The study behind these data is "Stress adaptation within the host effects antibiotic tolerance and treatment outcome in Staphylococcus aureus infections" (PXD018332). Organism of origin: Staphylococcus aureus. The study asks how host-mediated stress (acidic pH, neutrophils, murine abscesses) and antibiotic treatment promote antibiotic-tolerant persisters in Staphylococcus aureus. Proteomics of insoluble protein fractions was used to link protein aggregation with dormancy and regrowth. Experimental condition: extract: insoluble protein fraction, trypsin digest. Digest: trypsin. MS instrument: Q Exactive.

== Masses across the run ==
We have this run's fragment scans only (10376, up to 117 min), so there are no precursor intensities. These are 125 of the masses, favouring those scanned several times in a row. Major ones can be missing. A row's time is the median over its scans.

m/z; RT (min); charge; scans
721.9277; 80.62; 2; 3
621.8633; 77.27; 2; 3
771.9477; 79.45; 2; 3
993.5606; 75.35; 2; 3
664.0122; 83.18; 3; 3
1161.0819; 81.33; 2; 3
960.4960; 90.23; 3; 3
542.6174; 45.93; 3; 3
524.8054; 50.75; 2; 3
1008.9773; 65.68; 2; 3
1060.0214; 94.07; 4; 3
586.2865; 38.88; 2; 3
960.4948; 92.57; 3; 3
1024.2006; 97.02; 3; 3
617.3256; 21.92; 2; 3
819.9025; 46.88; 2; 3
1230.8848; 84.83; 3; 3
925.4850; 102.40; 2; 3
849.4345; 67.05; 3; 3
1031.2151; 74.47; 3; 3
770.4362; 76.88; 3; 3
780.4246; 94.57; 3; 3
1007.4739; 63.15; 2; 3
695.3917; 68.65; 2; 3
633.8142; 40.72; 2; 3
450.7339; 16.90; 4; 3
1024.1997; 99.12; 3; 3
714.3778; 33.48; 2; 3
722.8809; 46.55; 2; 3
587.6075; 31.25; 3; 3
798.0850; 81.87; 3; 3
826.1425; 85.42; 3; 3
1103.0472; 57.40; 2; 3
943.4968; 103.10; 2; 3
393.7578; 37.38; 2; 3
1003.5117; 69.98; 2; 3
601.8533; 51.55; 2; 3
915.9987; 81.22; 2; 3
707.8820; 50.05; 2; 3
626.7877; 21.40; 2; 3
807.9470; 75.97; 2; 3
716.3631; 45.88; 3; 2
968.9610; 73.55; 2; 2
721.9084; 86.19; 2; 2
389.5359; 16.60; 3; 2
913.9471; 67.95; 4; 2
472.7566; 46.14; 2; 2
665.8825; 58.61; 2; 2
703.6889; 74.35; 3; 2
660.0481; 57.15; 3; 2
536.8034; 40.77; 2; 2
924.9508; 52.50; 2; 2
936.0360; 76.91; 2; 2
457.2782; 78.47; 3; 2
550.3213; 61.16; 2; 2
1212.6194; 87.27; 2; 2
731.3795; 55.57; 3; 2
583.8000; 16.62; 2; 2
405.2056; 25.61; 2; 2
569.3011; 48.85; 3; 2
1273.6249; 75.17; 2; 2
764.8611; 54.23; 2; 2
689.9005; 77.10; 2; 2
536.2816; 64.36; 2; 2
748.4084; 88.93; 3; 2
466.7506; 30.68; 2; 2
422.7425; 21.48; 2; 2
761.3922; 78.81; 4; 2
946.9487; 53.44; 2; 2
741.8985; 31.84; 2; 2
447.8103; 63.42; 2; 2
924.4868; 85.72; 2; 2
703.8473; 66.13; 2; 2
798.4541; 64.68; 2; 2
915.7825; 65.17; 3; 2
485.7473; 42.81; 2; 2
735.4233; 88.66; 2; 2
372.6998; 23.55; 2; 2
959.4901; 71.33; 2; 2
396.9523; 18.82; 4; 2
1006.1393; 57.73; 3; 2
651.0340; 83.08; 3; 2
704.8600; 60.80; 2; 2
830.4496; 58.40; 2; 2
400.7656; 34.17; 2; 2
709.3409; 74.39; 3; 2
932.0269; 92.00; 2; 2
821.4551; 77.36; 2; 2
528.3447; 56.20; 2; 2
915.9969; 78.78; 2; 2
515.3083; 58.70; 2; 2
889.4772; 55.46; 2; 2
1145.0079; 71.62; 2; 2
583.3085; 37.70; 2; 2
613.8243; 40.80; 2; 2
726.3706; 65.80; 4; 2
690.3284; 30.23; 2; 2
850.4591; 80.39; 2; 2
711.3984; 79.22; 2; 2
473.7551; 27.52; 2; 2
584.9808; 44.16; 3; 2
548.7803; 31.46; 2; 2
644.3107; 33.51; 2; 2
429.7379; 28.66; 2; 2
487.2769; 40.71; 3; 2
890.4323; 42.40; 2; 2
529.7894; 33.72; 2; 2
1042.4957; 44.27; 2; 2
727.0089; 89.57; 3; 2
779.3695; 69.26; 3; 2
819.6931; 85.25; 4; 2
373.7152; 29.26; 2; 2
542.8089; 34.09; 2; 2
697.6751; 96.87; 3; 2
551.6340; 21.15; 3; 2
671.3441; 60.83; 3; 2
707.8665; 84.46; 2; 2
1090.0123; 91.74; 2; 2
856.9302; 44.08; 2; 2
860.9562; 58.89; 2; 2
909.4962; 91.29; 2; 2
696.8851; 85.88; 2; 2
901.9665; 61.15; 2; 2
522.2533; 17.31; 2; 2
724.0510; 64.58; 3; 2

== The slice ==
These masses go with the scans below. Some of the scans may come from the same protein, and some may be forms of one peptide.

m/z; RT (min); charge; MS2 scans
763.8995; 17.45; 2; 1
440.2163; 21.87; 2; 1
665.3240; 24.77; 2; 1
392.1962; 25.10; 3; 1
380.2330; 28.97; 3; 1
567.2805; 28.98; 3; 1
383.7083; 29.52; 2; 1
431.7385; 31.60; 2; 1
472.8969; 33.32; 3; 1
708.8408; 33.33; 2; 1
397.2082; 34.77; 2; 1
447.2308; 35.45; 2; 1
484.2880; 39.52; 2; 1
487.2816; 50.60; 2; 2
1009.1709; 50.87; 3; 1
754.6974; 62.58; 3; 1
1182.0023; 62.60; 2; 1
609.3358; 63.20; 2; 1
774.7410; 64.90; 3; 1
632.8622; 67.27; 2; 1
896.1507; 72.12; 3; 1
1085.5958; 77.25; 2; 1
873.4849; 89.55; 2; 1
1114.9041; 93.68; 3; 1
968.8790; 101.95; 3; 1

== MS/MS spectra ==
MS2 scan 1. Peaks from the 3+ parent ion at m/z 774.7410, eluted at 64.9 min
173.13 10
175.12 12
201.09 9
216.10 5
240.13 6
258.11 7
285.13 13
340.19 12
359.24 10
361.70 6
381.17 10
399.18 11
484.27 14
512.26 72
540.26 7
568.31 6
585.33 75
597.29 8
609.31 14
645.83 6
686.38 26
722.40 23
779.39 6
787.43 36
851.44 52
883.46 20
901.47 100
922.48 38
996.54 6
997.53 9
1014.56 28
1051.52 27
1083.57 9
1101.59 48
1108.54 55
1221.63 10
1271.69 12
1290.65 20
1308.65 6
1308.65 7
Suggested sequence: HFNIPIEAEGLSINTTPEAIR
Estimated confidence: near certain, 99%
Source protein: 3-phosphoshikimate 1-carboxyvinyltransferase (aroA, A0A6G4J3S3)
Peak labels: y1 +R = 175.12, y3 +AI = 359.24, y5 +PE = 585.33, y6 +T = 686.38, y7 +T = 787.43, y8 +N = 901.47, y9 +I = 1014.56, y10 +S = 1101.59, y12 +GL = 1271.69, b2 +HF = 285.13, b3 +N = 399.18, b4 +I = 512.26, b5 +P = 609.31, b6 +I = 722.40, b6++ = 361.70, b7 +E = 851.44, b8 +A = 922.48, b9 +E = 1051.52, b10 +G = 1108.54, b11 +L = 1221.63, b12 +S = 1308.65, y5-NH3 = 568.31, y8-H2O = 883.46, y9-H2O = 996.54, y9-NH3 = 997.53, y10-H2O = 1083.57, b3-H2O = 381.17, b12-H2O = 1290.65, b12-H2O++ = 645.83, a4 = 484.27, internal-EA = 201.09, internal-NT = 216.10, internal-AEG = 258.11, internal-PIE = 340.19, internal-PIEAE = 540.26, internal-PIEAEG = 597.29

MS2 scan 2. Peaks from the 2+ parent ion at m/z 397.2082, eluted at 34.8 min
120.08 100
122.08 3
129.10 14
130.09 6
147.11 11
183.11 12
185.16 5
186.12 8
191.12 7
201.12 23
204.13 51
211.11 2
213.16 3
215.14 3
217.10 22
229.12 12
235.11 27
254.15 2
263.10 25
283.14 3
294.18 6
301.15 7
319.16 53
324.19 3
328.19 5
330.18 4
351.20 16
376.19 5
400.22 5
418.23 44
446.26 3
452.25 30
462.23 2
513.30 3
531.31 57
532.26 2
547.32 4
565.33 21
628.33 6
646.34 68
Suggested sequence: FDIVDGK
Estimated confidence: near certain, 99%
Source protein: Poly(ribitol-phosphate) beta-N-acetylglucosaminyltransferase TarS (tarS, A0A0H3JPC6)
Peak labels: y1 +K = 147.11, y2 +G = 204.13, y3 +D = 319.16, y4 +V = 418.23, y5 +I = 531.31, y6 +D = 646.34, b2 +FD = 263.10, b3 +I = 376.19, y1-H2O = 129.10, y1-NH3 = 130.09, y2-H2O = 186.12, y3-H2O = 301.15, y4-H2O = 400.22, y5-H2O = 513.30, y6-H2O = 628.33, a2 = 235.11, internal-IV-CO = 185.16, internal-DI-CO = 201.12, internal-IV = 213.16, internal-DI = 229.12, internal-DIV = 328.19, F immonium = 120.08

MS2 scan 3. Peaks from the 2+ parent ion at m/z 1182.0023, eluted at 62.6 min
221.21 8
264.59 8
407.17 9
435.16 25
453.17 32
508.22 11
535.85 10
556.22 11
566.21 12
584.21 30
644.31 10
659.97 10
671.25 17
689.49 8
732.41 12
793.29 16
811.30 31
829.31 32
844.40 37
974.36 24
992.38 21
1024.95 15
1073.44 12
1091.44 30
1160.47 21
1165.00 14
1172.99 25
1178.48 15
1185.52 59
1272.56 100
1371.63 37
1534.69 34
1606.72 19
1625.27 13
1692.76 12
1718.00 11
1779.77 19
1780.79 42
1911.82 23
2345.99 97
Suggested sequence: EGEHMSSAYVSPEDFYEVMR
Estimated confidence: very likely, 90%
Source protein: Poly(ribitol-phosphate) beta-N-acetylglucosaminyltransferase TarS (tarS, A0A0H3JPC6)
Peak labels: y6 = 844.40, y9 +PED = 1185.52, y10 +S = 1272.56, y11 +V = 1371.63, y12 +Y = 1534.69, y14 +SA = 1692.76, b4 = 453.17, b5 +M = 584.21, b6 +S = 671.25, b8 +SA = 829.31, b9 +Y = 992.38, b10 +V = 1091.44, b11 +S = 1178.48, b4-H2O = 435.16, b5-H2O = 566.21, b8-H2O = 811.30, b9-H2O = 974.36, b10-H2O = 1073.44, b11-H2O = 1160.47, a5 = 556.22, parent-H2O++ = 1172.99

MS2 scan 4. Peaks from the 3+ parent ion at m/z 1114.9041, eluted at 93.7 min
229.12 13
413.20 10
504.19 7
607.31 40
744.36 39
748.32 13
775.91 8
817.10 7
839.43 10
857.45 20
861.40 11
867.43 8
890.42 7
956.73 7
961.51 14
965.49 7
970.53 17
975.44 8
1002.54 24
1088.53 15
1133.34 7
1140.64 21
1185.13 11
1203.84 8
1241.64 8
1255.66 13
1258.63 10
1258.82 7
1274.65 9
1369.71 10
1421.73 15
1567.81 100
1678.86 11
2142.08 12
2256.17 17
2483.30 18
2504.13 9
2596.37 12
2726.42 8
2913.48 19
Suggested sequence: IDTTADMLNLLGFELQPTNDGLIIHPSEFK
Estimated confidence: near certain, 99%
Source protein: 3-phosphoshikimate 1-carboxyvinyltransferase (aroA, A0A6G4J3S3)
Peak labels: y5 = 607.31, y6 +H = 744.36, y7 +I = 857.45, y8 +I = 970.53, y10 +GL = 1140.64, y11 +D = 1255.66, y12 +N = 1369.71, y14 +PT = 1567.81, y19 = 2142.08, y22++ +NLL = 1241.64, y24 +ML = 2726.42, b2 +ID = 229.12, b7 = 748.32, b8 +L = 861.40, b9 +N = 975.44, b10 +L = 1088.53, b12 +LG = 1258.63, y7-H2O = 839.43, y14-NH3++ = 775.91, y15-NH3 = 1678.86, b4-H2O = 413.20

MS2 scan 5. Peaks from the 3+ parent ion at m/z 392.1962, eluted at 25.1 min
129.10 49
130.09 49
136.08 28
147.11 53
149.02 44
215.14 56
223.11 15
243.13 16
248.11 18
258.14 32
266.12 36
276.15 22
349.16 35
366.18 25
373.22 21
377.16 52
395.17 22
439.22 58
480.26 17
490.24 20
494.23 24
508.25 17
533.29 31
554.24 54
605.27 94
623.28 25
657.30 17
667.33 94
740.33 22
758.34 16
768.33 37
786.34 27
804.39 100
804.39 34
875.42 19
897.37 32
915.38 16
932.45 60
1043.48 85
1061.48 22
Suggested sequence: LEGAHLDYEK
Estimated confidence: near certain, 99%
Source protein: DNA-directed RNA polymerase subunit epsilon (rpoY, Q931U1)
Peak labels: y1 +K = 147.11, y2 +E = 276.15, y3 +Y = 439.22, y4 +D = 554.24, y5 +L = 667.33, y6 +H = 804.39, y7 +A = 875.42, y8 +G = 932.45, y9 +E = 1061.48, b2 +LE = 243.13, b5 +GAH = 508.25, y1-H2O = 129.10, y1-NH3 = 130.09, y2-H2O = 258.14, y9-H2O = 1043.48, b5-H2O = 490.24, a2 = 215.14, a5 = 480.26, internal-GAH = 266.12, internal-HLD = 366.18, internal-EGAH = 395.17, Y immonium = 136.08

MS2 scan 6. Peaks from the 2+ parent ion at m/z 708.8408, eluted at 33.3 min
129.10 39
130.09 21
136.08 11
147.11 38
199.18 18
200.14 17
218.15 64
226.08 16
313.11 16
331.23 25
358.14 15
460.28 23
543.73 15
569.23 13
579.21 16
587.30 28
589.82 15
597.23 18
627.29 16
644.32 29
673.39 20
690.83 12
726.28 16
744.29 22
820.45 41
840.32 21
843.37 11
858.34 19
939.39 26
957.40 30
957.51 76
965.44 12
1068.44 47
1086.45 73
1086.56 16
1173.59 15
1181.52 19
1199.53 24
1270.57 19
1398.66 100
Suggested sequence: ENSEHFNVEIAK
Estimated confidence: near certain, 99%
Source protein: DNA-directed RNA polymerase subunit epsilon (rpoY, Q931U1)
Peak labels: y1 +K = 147.11, y2 +A = 218.15, y3 +I = 331.23, y4 +E = 460.28, y6 +NV = 673.39, y7 +F = 820.45, y8 +H = 957.51, y9 +E = 1086.56, y10 +S = 1173.59, y10++ = 587.30, y11++ +N = 644.32, b5 = 597.23, b6 +F = 744.29, b7 +N = 858.34, b8 +V = 957.40, b9 +E = 1086.45, b9++ = 543.73, b10 +I = 1199.53, b11 +A = 1270.57, y1-H2O = 129.10, y1-NH3 = 130.09, y2-H2O = 200.14, b2-H2O = 226.08, b3-H2O = 313.11, b5-H2O = 579.21, b6-H2O = 726.28, b7-H2O = 840.32, b8-H2O = 939.39, b9-H2O = 1068.44, b10-H2O = 1181.52, a5 = 569.23

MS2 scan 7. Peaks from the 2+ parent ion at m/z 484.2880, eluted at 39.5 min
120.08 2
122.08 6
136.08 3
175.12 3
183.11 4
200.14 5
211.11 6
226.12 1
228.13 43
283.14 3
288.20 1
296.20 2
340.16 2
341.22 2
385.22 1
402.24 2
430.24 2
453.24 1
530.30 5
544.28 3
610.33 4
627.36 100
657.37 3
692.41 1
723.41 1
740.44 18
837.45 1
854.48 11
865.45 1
Suggested sequence: INIPQNLR
Estimated confidence: near certain, 99%
Source protein: Transcriptional regulator MraZ (mraZ, O07319)
Peak labels: y1 +R = 175.12, y2 +L = 288.20, y3 +N = 402.24, y4 +Q = 530.30, y5 +P = 627.36, y6 +I = 740.44, y7 +N = 854.48, b2 +IN = 228.13, b3 +I = 341.22, y3-NH3 = 385.22, y5-NH3 = 610.33, y6-NH3 = 723.41, y7-NH3 = 837.45, b2-NH3 = 211.11, a2 = 200.14, internal-PQ = 226.12, internal-PQN = 340.16, internal-NIPQ = 453.24

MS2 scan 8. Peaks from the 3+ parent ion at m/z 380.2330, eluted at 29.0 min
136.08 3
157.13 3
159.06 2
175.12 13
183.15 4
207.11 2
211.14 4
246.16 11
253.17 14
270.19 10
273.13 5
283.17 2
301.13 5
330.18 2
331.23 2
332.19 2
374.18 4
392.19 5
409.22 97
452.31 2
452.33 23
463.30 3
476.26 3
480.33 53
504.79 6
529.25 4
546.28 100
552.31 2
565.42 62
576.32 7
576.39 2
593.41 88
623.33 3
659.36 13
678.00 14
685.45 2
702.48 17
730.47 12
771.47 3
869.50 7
Suggested sequence: LRPLLHYAR
Estimated confidence: near certain, 99%
Source protein: Poly(ribitol-phosphate) beta-N-acetylglucosaminyltransferase TarS (tarS, A0A0H3JPC6)
Peak labels: y1 +R = 175.12, y2 +A = 246.16, y3 +Y = 409.22, y4 +H = 546.28, y5 +L = 659.36, y5++ = 330.18, y7 +PL = 869.50, b2 +LR = 270.19, b4 +PL = 480.33, b5 +L = 593.41, b6 +H = 730.47, y3-NH3 = 392.19, y4-NH3 = 529.25, y8-NH3++ = 504.79, b2-NH3 = 253.17, b4-NH3 = 463.30, b5-NH3 = 576.39, a4 = 452.33, a5 = 565.42, a6 = 702.48, internal-PL-CO = 183.15, internal-PL = 211.14, internal-HY-CO = 273.13, internal-HY = 301.13, Y immonium = 136.08

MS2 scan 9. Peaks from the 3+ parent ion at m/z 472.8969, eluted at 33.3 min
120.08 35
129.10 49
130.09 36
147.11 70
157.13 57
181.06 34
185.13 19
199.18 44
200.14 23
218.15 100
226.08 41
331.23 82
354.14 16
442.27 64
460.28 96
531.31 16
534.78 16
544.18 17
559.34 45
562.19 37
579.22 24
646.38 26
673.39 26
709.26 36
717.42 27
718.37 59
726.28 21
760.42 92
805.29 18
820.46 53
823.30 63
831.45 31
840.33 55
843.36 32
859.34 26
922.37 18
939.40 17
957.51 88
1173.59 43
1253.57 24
The same neutral mass as scan 6, in a different charge state and at about the same time. The peaks in common include scan 6's y1, y2, y3, y4, y6, y7, y8 and y10.
Suggested sequence: ENSEHFNVEIAK
Estimated confidence: near certain, 99%
Source protein: DNA-directed RNA polymerase subunit epsilon (rpoY, Q931U1)
Peak labels: y1 +K = 147.11, y2 +A = 218.15, y3 +I = 331.23, y4 +E = 460.28, y5 +V = 559.34, y6 +N = 673.39, y7 +F = 820.46, y8 +H = 957.51, y10 +SE = 1173.59, y1-H2O = 129.10, y1-NH3 = 130.09, y2-H2O = 200.14, y4-H2O = 442.27, y9-H2O++ = 534.78, b2-H2O = 226.08, b5-H2O = 579.22, b6-H2O = 726.28, b7-H2O = 840.33, b8-H2O = 939.40, internal-IA-CO = 157.13, internal-IA = 185.13, internal-SEH = 354.14, F immonium = 120.08

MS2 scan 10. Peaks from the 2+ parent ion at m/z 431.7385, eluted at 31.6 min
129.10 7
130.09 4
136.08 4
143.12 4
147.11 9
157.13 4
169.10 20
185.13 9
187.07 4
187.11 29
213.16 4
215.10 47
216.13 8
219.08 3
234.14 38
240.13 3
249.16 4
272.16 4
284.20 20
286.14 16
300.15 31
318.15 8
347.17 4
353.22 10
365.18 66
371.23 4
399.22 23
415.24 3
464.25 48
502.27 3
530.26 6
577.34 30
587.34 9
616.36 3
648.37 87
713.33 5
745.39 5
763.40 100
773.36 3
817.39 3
Suggested sequence: VDALVMSK
Estimated confidence: near certain, 99%
Source protein: Poly(ribitol-phosphate) beta-N-acetylglucosaminyltransferase TarS (tarS, A0A0H3JPC6)
Peak labels: y1 +K = 147.11, y2 +S = 234.14, y3 +M = 365.18, y4 +V = 464.25, y5 +L = 577.34, y6 +A = 648.37, y7 +D = 763.40, b2 +VD = 215.10, b3 +A = 286.14, b4 +L = 399.22, y1-H2O = 129.10, y1-NH3 = 130.09, y2-H2O = 216.13, y3-H2O = 347.17, y7-H2O = 745.39, a2 = 187.11, a4 = 371.23, internal-AL-CO = 157.13, internal-AL = 185.13, internal-DA = 187.07, internal-LV = 213.16, internal-MS = 219.08, internal-ALV = 284.20, internal-DAL = 300.15, internal-VMS = 318.15, internal-ALVM = 415.24

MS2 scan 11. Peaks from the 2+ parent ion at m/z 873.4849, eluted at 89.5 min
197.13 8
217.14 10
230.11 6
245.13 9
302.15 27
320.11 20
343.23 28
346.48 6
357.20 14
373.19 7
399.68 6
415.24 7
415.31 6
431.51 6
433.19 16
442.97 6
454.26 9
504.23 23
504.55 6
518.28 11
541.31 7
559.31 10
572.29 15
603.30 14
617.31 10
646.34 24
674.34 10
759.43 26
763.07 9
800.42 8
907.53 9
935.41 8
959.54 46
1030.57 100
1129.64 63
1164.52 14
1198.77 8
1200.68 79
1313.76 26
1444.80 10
Suggested sequence: IGMMLAVASLLSSEPVK
Estimated confidence: near certain, 99%
Source protein: 3-phosphoshikimate 1-carboxyvinyltransferase (aroA, A0A6G4J3S3)
Peak labels: y3 +PVK = 343.23, y5 +SE = 559.31, y6 +S = 646.34, y7 +L = 759.43, y9 +SL = 959.54, y10 +A = 1030.57, y11 +V = 1129.64, y12 +A = 1200.68, y13 +L = 1313.76, y14 +M = 1444.80, b3 +IGM = 302.15, b4 +M = 433.19, b6 +LA = 617.31, y4-H2O = 454.26, internal-PV = 197.13, internal-ML-CO = 217.14, internal-ML = 245.13, internal-GMM = 320.11, internal-MLAV = 415.24

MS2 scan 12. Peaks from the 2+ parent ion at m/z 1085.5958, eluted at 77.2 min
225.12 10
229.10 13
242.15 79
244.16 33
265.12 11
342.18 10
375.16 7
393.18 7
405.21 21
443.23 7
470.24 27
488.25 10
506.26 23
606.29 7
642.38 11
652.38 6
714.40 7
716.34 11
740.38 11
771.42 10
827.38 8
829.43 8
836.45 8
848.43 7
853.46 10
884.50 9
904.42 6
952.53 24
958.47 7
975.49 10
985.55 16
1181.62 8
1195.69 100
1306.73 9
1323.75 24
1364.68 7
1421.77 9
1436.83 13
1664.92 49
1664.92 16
Suggested sequence: IQYTPMLQPITIEGELVPK
Estimated confidence: near certain, 99%
Source protein: 3-phosphoshikimate 1-carboxyvinyltransferase (aroA, A0A6G4J3S3)
Peak labels: y2 +PK = 244.16, y6 = 642.38, y7 +E = 771.42, y8 +I = 884.50, y9 +T = 985.55, y11 +PI = 1195.69, y12 +Q = 1323.75, y13 +L = 1436.83, y15 +PM = 1664.92, b2 +IQ = 242.15, b3 +Y = 405.21, b4 +T = 506.26, b8 = 975.49, y12-NH3 = 1306.73, b2-NH3 = 225.12, b4-H2O = 488.25, b6-H2O = 716.34, b7-H2O = 829.43, b8-NH3 = 958.47, internal-PM = 229.10, internal-YT = 265.12, internal-PML = 342.18, internal-QYT-H2O = 375.16, internal-QYT = 393.18, internal-TPML = 443.23, internal-PMLQ = 470.24

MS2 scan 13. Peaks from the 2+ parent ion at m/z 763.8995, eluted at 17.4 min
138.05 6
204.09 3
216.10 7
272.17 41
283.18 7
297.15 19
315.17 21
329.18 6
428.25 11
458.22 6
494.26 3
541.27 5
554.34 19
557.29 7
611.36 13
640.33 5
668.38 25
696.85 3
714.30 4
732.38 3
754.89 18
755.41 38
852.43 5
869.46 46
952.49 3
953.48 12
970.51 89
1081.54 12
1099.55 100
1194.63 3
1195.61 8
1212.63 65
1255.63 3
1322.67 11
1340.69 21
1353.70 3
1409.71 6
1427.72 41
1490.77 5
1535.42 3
Suggested sequence: VSQLETNSGGPGKPR
Estimated confidence: near certain, 99%
Source protein: Poly(ribitol-phosphate) beta-N-acetylglucosaminyltransferase TarS (tarS, A0A0H3JPC6)
Peak labels: y2 +PR = 272.17, y5 +PGK = 554.34, y6 +G = 611.36, y7 +G = 668.38, y8 +S = 755.41, y9 +N = 869.46, y10 +T = 970.51, y11 +E = 1099.55, y12 +L = 1212.63, y13 +Q = 1340.69, y14 +S = 1427.72, b3 +VSQ = 315.17, b4 +L = 428.25, b5 +E = 557.29, b13 = 1255.63, y9-NH3 = 852.43, y10-H2O = 952.49, y10-NH3 = 953.48, y11-H2O = 1081.54, y11-H2O++ = 541.27, y12-H2O = 1194.63, y12-NH3 = 1195.61, y13-H2O = 1322.67, y14-H2O = 1409.71, b3-H2O = 297.15, b6-H2O = 640.33, parent-H2O++ = 754.89, internal-SQ = 216.10, internal-PGK = 283.18, internal-SQL = 329.18, internal-SQLE = 458.22

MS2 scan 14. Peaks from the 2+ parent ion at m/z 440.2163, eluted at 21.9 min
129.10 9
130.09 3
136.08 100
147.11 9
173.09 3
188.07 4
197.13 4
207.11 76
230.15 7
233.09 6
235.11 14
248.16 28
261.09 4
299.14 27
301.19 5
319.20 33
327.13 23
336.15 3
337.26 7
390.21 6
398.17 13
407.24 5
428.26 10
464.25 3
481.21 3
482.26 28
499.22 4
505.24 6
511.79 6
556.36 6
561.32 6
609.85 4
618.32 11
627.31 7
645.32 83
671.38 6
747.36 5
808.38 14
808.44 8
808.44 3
Suggested sequence: AYYYATK
Estimated confidence: near certain, 99%
Source protein: Poly(ribitol-phosphate) beta-N-acetylglucosaminyltransferase TarS (tarS, A0A0H3JPC6)
Peak labels: y1 +K = 147.11, y2 +T = 248.16, y3 +A = 319.20, y4 +Y = 482.26, y5 +Y = 645.32, y6 +Y = 808.38, b2 +AY = 235.11, b3 +Y = 398.17, y1-H2O = 129.10, y1-NH3 = 130.09, y2-H2O = 230.15, y3-H2O = 301.19, y4-H2O = 464.25, y5-H2O = 627.31, a2 = 207.11, internal-AT = 173.09, internal-YY-CO = 299.14, internal-YY = 327.13, internal-YAT = 336.15, internal-YYAT = 499.22, Y immonium = 136.08

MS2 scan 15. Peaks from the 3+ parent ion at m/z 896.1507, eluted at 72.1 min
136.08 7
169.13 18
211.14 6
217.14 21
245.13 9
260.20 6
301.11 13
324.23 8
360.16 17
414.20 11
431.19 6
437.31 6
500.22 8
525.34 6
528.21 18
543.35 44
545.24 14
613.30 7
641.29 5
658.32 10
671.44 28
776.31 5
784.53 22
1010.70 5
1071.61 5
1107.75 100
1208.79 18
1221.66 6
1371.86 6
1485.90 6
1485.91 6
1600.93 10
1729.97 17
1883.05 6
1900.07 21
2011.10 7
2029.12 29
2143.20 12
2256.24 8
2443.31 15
Suggested sequence: LMDANIEGIEDNYTPLIIKPSVIK
Estimated confidence: near certain, 99%
Source protein: 3-phosphoshikimate 1-carboxyvinyltransferase (aroA, A0A6G4J3S3)
Peak labels: y2 +IK = 260.20, y5 +PSV = 543.35, y6 +K = 671.44, y7 +I = 784.53, y9 +LI = 1010.70, y10 +P = 1107.75, y11 +T = 1208.79, y12 +Y = 1371.86, y13 +N = 1485.91, y14 +D = 1600.93, y15 +E = 1729.97, y17 +GI = 1900.07, y18 +E = 2029.12, y19++ +I = 1071.61, y20 +N = 2256.24, y22++ +DA = 1221.66, b2 +LM = 245.13, b3 +D = 360.16, b4 +A = 431.19, b5 +N = 545.24, b6 +I = 658.32, y5-H2O = 525.34, y17-NH3 = 1883.05, y18-H2O = 2011.10, b5-NH3 = 528.21, b6-NH3 = 641.29, a2 = 217.14, internal-PL = 211.14, internal-DAN = 301.11, internal-PLI = 324.23, internal-DANI = 414.20, internal-PLII = 437.31, Y immonium = 136.08

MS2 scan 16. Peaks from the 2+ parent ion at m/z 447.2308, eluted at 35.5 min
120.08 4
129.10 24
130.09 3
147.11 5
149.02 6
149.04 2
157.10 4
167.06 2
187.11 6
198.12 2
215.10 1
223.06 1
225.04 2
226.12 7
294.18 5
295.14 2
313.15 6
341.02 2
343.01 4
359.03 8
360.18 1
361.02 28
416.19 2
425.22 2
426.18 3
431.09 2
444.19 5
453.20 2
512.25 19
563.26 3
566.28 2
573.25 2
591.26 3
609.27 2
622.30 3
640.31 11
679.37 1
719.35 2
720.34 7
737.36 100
Suggested sequence: GVPQSMFK
Estimated confidence: near certain, 99%
Source protein: Poly(ribitol-phosphate) beta-N-acetylglucosaminyltransferase TarS (tarS, A0A0H3JPC6)
Peak labels: y1 +K = 147.11, y2 +F = 294.18, y3 +M = 425.22, y4 +S = 512.25, y5 +Q = 640.31, y6 +P = 737.36, b2 +GV = 157.10, y1-NH3 = 130.09, y5-H2O = 622.30, y6-H2O = 719.35, y6-NH3 = 720.34, y6-H2O++ = 360.18, a2 = 129.10, internal-PQ-CO = 198.12, internal-PQ = 226.12, internal-PQS-H2O = 295.14, internal-PQS = 313.15, internal-PQSM = 444.19, internal-PQSMF = 591.26, F immonium = 120.08

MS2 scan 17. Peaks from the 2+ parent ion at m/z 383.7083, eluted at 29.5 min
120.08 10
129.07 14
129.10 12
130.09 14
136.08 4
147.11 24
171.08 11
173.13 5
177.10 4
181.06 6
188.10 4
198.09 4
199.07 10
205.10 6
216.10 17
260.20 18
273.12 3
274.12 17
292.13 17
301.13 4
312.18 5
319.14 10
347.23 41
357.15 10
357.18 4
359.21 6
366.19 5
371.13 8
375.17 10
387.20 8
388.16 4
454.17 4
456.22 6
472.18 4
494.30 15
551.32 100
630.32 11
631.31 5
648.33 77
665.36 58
Suggested sequence: TNGFSLK
Estimated confidence: near certain, 99%
Source protein: Poly(ribitol-phosphate) beta-N-acetylglucosaminyltransferase TarS (tarS, A0A0H3JPC6)
Peak labels: y1 +K = 147.11, y2 +L = 260.20, y3 +S = 347.23, y4 +F = 494.30, y5 +G = 551.32, y6 +N = 665.36, b2 +TN = 216.10, b3 +G = 273.12, y1-H2O = 129.10, y1-NH3 = 130.09, y6-NH3 = 648.33, b2-H2O = 198.09, b2-NH3 = 199.07, a2 = 188.10, internal-GF-CO = 177.10, internal-GF = 205.10, internal-GFS-H2O = 274.12, internal-GFS = 292.13, internal-NGF = 319.14, F immonium = 120.08

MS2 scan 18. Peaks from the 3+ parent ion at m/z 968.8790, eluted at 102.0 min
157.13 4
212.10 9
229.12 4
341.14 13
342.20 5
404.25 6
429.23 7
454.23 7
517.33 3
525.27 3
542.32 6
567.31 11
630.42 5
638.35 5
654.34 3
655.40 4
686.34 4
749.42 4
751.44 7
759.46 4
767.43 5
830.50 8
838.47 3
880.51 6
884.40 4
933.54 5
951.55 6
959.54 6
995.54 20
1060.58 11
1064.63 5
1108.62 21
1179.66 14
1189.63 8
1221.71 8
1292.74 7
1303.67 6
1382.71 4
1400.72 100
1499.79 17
Suggested sequence: ALPNELLSLIDIIVPNETEAELLSGIK
Estimated confidence: near certain, 99%
Source protein: Ribokinase (rbsK, A0A641A913)
Peak labels: y4 = 404.25, y5 +L = 517.33, y6 +L = 630.42, y7 +E = 759.46, y8 +A = 830.50, y9 +E = 959.54, y10 +T = 1060.58, y11 +E = 1189.63, y12 +N = 1303.67, y13 +P = 1400.72, y14 +V = 1499.79, b5 = 525.27, b6 +L = 638.35, b7 +L = 751.44, b8 +S = 838.47, b9 +L = 951.55, b10 +I = 1064.63, b11 +D = 1179.66, b12 +I = 1292.74, y13-H2O = 1382.71, b9-H2O = 933.54, a2 = 157.13, internal-PN = 212.10, internal-ID = 229.12, internal-PNE = 341.14, internal-LID = 342.20, internal-SLID = 429.23, internal-LPNE = 454.23, internal-PNELL = 567.31, internal-PNELLS = 654.34

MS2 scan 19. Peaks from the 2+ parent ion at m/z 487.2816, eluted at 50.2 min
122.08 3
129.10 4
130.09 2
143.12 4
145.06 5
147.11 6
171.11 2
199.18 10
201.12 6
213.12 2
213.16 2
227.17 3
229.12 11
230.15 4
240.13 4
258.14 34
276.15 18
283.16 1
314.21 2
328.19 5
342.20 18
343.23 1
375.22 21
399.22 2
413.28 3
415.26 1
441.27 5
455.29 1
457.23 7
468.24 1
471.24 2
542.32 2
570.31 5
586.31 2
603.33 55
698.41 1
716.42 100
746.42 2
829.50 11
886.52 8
Suggested sequence: SGIIDIVEK
Estimated confidence: near certain, 99%
Source protein: 3-phosphoshikimate 1-carboxyvinyltransferase (aroA, A0A6G4J3S3)
Peak labels: y1 +K = 147.11, y2 +E = 276.15, y3 +V = 375.22, y5 +DI = 603.33, y6 +I = 716.42, y7 +I = 829.50, y7++ = 415.26, y8 +G = 886.52, b2 +SG = 145.06, b3 +I = 258.14, b7 = 698.41, y1-H2O = 129.10, y1-NH3 = 130.09, y5-NH3 = 586.31, b3-H2O = 240.13, b5-H2O = 468.24, a3 = 230.15, internal-GI-CO = 143.12, internal-GI = 171.11, internal-II-CO = 199.18, internal-ID-CO = 201.12, internal-IV = 213.16, internal-II = 227.17, internal-ID = 229.12, internal-DIV = 328.19, internal-IID = 342.20, internal-GIID = 399.22, internal-IDIV = 441.27, internal-IIDI = 455.29, internal-DIVE = 457.23

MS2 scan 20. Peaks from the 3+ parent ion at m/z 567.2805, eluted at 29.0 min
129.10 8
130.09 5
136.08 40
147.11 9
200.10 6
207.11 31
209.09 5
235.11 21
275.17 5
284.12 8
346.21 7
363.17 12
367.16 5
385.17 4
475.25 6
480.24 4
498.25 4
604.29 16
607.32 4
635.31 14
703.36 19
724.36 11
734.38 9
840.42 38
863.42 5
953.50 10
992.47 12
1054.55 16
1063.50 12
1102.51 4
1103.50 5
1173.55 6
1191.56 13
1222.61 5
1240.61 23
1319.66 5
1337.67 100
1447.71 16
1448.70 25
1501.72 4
Suggested sequence: YAQPGETLHVEEAQK
Estimated confidence: near certain, 99%
Source protein: Ribokinase (rbsK, A0A641A913)
Peak labels: y1 +K = 147.11, y2 +Q = 275.17, y3 +A = 346.21, y4 +E = 475.25, y5 +E = 604.29, y6 +V = 703.36, y7 +H = 840.42, y8 +L = 953.50, y9 +T = 1054.55, y11 +GE = 1240.61, y12 +P = 1337.67, b2 +YA = 235.11, b3 +Q = 363.17, y1-H2O = 129.10, y1-NH3 = 130.09, y11-H2O = 1222.61, y12-H2O = 1319.66, y13-H2O = 1447.71, y13-NH3 = 1448.70, y13-H2O++ = 724.36, a2 = 207.11, internal-AQ = 200.10, internal-PGE = 284.12, internal-PGET = 385.17, internal-PGETL = 498.25, internal-PGETLH = 635.31, Y immonium = 136.08

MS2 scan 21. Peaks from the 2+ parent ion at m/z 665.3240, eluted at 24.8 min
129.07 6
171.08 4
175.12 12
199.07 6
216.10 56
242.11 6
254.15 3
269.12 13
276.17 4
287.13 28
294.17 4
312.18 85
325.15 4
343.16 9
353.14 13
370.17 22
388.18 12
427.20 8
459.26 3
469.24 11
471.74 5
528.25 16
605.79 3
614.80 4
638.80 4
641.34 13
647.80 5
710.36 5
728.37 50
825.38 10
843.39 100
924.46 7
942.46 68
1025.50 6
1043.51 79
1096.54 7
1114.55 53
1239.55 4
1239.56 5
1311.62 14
Suggested sequence: TNATVDSLTDHR
Estimated confidence: near certain, 99%
Source protein: 3-phosphoshikimate 1-carboxyvinyltransferase (aroA, A0A6G4J3S3)
Peak labels: y1 +R = 175.12, y2 +H = 312.18, y3 +D = 427.20, y4 +T = 528.25, y5 +L = 641.34, y6 +S = 728.37, y7 +D = 843.39, y8 +V = 942.46, y8++ = 471.74, y9 +T = 1043.51, y10 +A = 1114.55, y11++ +N = 614.80, b2 +TN = 216.10, b3 +A = 287.13, b4 +T = 388.18, y2-H2O = 294.17, y6-H2O = 710.36, y7-H2O = 825.38, y8-H2O = 924.46, y9-H2O = 1025.50, y10-H2O = 1096.54, y11-H2O++ = 605.79, b2-NH3 = 199.07, b3-H2O = 269.12, b4-H2O = 370.17, b5-H2O = 469.24

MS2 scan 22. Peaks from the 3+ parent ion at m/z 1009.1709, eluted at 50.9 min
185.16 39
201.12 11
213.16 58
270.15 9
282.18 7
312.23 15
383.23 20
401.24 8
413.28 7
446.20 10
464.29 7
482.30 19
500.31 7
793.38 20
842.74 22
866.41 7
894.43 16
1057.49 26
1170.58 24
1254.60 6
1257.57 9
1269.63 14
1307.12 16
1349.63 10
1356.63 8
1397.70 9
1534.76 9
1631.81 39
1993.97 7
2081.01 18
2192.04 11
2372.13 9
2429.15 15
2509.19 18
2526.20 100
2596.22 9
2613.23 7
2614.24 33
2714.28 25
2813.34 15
Suggested sequence: LVVTSPGYQSFNTPHQVLYTGNSGTTTR
Estimated confidence: near certain, 99%
Source protein: 3-phosphoshikimate 1-carboxyvinyltransferase (aroA, A0A6G4J3S3)
Peak labels: y8 = 793.38, y9 +T = 894.43, y10 +Y = 1057.49, y11 +L = 1170.58, y12 +V = 1269.63, y13 +Q = 1397.70, y14 +H = 1534.76, y15 +P = 1631.81, y18 +FNT = 1993.97, y19 +S = 2081.01, y21 +YQ = 2372.13, y22 +G = 2429.15, y23 +P = 2526.20, y24 +S = 2613.23, y24++ = 1307.12, y25 +T = 2714.28, y26 +V = 2813.34, b2 +LV = 213.16, b3 +V = 312.23, b4 +T = 413.28, b5 +S = 500.31, y20-NH3 = 2192.04, y23-NH3 = 2509.19, y23-H2O++ = 1254.60, y24-NH3 = 2596.22, b5-H2O = 482.30, a2 = 185.16, internal-VT = 201.12, internal-PGYQ = 446.20

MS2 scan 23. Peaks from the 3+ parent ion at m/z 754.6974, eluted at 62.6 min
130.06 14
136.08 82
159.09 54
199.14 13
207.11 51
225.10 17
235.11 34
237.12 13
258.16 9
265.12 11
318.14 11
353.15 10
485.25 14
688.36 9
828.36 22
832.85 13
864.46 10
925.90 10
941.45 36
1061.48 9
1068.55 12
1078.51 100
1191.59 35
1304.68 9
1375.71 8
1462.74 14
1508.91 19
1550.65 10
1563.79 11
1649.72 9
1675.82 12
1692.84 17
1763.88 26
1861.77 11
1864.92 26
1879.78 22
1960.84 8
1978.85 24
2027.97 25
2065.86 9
Suggested sequence: YAYTAETSALIHLNNDFYR
Estimated confidence: near certain, 99%
Source protein: Poly(ribitol-phosphate) beta-N-acetylglucosaminyltransferase TarS (tarS, A0A0H3JPC6)
Peak labels: y3 +FYR = 485.25, y6 +NND = 828.36, y7 +L = 941.45, y8 +H = 1078.51, y9 +I = 1191.59, y10 +L = 1304.68, y11 +A = 1375.71, y11++ = 688.36, y12 +S = 1462.74, y13 +T = 1563.79, y14 +E = 1692.84, y15 +A = 1763.88, y16 +T = 1864.92, y17 +Y = 2027.97, b2 +YA = 235.11, y8-NH3 = 1061.48, y14-NH3 = 1675.82, a2 = 207.11, internal-YT-CO = 237.12, internal-YT = 265.12, Y immonium = 136.08

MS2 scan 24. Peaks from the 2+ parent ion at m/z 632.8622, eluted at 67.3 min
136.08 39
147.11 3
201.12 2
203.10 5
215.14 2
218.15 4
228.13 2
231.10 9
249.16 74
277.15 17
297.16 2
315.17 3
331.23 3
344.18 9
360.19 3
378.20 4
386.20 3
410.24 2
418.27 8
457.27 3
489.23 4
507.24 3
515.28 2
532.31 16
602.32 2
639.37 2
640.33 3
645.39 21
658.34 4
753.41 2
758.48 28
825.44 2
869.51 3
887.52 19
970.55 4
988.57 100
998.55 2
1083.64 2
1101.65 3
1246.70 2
Suggested sequence: YITELLNSLAK
Estimated confidence: near certain, 99%
Source protein: Poly(ribitol-phosphate) beta-N-acetylglucosaminyltransferase TarS (tarS, A0A0H3JPC6)
Peak labels: y1 +K = 147.11, y2 +A = 218.15, y3 +L = 331.23, y4 +S = 418.27, y5 +N = 532.31, y6 +L = 645.39, y7 +L = 758.48, y8 +E = 887.52, y9 +T = 988.57, y10 +I = 1101.65, b2 +YI = 277.15, b3 +T = 378.20, b4 +E = 507.24, y2-NH3 = 201.12, y5-NH3 = 515.28, y8-H2O = 869.51, y9-H2O = 970.55, y10-H2O = 1083.64, b3-H2O = 360.19, b4-H2O = 489.23, b5-H2O = 602.32, a2 = 249.16, internal-TE-CO = 203.10, internal-IT = 215.14, internal-LN = 228.13, internal-TE = 231.10, internal-LNS-H2O = 297.16, internal-LNS = 315.17, internal-ITE = 344.18, internal-NSLA = 386.20, internal-ITEL = 457.27, Y immonium = 136.08

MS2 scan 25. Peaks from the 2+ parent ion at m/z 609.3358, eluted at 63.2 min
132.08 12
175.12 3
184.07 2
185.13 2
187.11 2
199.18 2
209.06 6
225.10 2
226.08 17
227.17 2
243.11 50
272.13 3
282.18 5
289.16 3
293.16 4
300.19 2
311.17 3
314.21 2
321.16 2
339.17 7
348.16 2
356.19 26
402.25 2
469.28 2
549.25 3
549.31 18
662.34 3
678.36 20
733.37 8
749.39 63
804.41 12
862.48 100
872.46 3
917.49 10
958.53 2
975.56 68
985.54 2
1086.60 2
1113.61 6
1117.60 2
Suggested sequence: NQILAEFLNR
Estimated confidence: near certain, 99%
Source protein: a variant or close relative of Poly(ribitol-phosphate) beta-N-acetylglucosaminyltransferase TarS (tarS, A0A0H3JPC6)
Peak labels: y1 +R = 175.12, y2 +N = 289.16, y3 +L = 402.25, y4 +F = 549.31, y5 +E = 678.36, y6 +A = 749.39, y7 +L = 862.48, y8 +I = 975.56, b2 +NQ = 243.11, b3 +I = 356.19, b4 +L = 469.28, y2-NH3 = 272.13, y8-NH3 = 958.53, y9-NH3 = 1086.60, b2-H2O = 225.10, b2-NH3 = 226.08, b3-NH3 = 339.17, internal-LA = 185.13, internal-IL-CO = 199.18, internal-IL = 227.17, internal-AEF = 348.16

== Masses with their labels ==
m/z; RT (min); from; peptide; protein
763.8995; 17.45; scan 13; VSQLETNSGGPGKPR; tarS
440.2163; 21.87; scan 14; AYYYATK; tarS
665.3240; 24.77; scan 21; TNATVDSLTDHR; aroA
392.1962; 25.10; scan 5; LEGAHLDYEK; rpoY
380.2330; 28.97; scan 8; LRPLLHYAR; tarS
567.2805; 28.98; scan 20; YAQPGETLHVEEAQK; rbsK
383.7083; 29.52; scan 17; TNGFSLK; tarS
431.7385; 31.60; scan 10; VDALVMSK; tarS
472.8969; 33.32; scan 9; ENSEHFNVEIAK; rpoY
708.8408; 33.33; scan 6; ENSEHFNVEIAK; rpoY
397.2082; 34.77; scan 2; FDIVDGK; tarS
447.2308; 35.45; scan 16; GVPQSMFK; tarS
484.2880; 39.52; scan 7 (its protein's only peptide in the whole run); INIPQNLR; mraZ (rests on one peptide)
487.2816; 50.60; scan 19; SGIIDIVEK; aroA
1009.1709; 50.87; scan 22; LVVTSPGYQSFNTPHQVLYTGNSGTTTR; aroA
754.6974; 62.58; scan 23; YAYTAETSALIHLNNDFYR; tarS
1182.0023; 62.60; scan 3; EGEHMSSAYVSPEDFYEVMR; tarS
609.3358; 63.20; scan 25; NQILAEFLNR; a variant or close relative of tarS
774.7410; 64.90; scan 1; HFNIPIEAEGLSINTTPEAIR; aroA
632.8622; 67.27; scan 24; YITELLNSLAK; tarS
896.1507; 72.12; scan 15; LMDANIEGIEDNYTPLIIKPSVIK; aroA
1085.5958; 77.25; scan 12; IQYTPMLQPITIEGELVPK; aroA
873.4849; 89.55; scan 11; IGMMLAVASLLSSEPVK; aroA
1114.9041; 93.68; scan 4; IDTTADMLNLLGFELQPTNDGLIIHPSEFK; aroA
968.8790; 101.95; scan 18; ALPNELLSLIDIIVPNETEAELLSGIK; rbsK

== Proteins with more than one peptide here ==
- Scans 1, 4, 11, 12, 15, 19, 21 and 22: 8 peptides of 3-phosphoshikimate 1-carboxyvinyltransferase (aroA, A0A6G4J3S3). These scans cover residues 72-99, 134-157, 203-223, 266-274, 296-314 and 349-407 of its 432 residues.
- Scans 2, 3, 8, 10, 13, 14, 16, 17, 23, 24 and 25: 11 peptides of Poly(ribitol-phosphate) beta-N-acetylglucosaminyltransferase TarS (tarS, A0A0H3JPC6) or of its close relatives.
- Scans 5, 6 and 9: 2 peptides of DNA-directed RNA polymerase subunit epsilon (rpoY, Q931U1). These scans cover residues 51-72 of its 72 residues.
- Scans 18 and 20: 2 peptides of Ribokinase (rbsK, A0A641A913). These scans cover residues 22-36 and 171-197 of its 304 residues.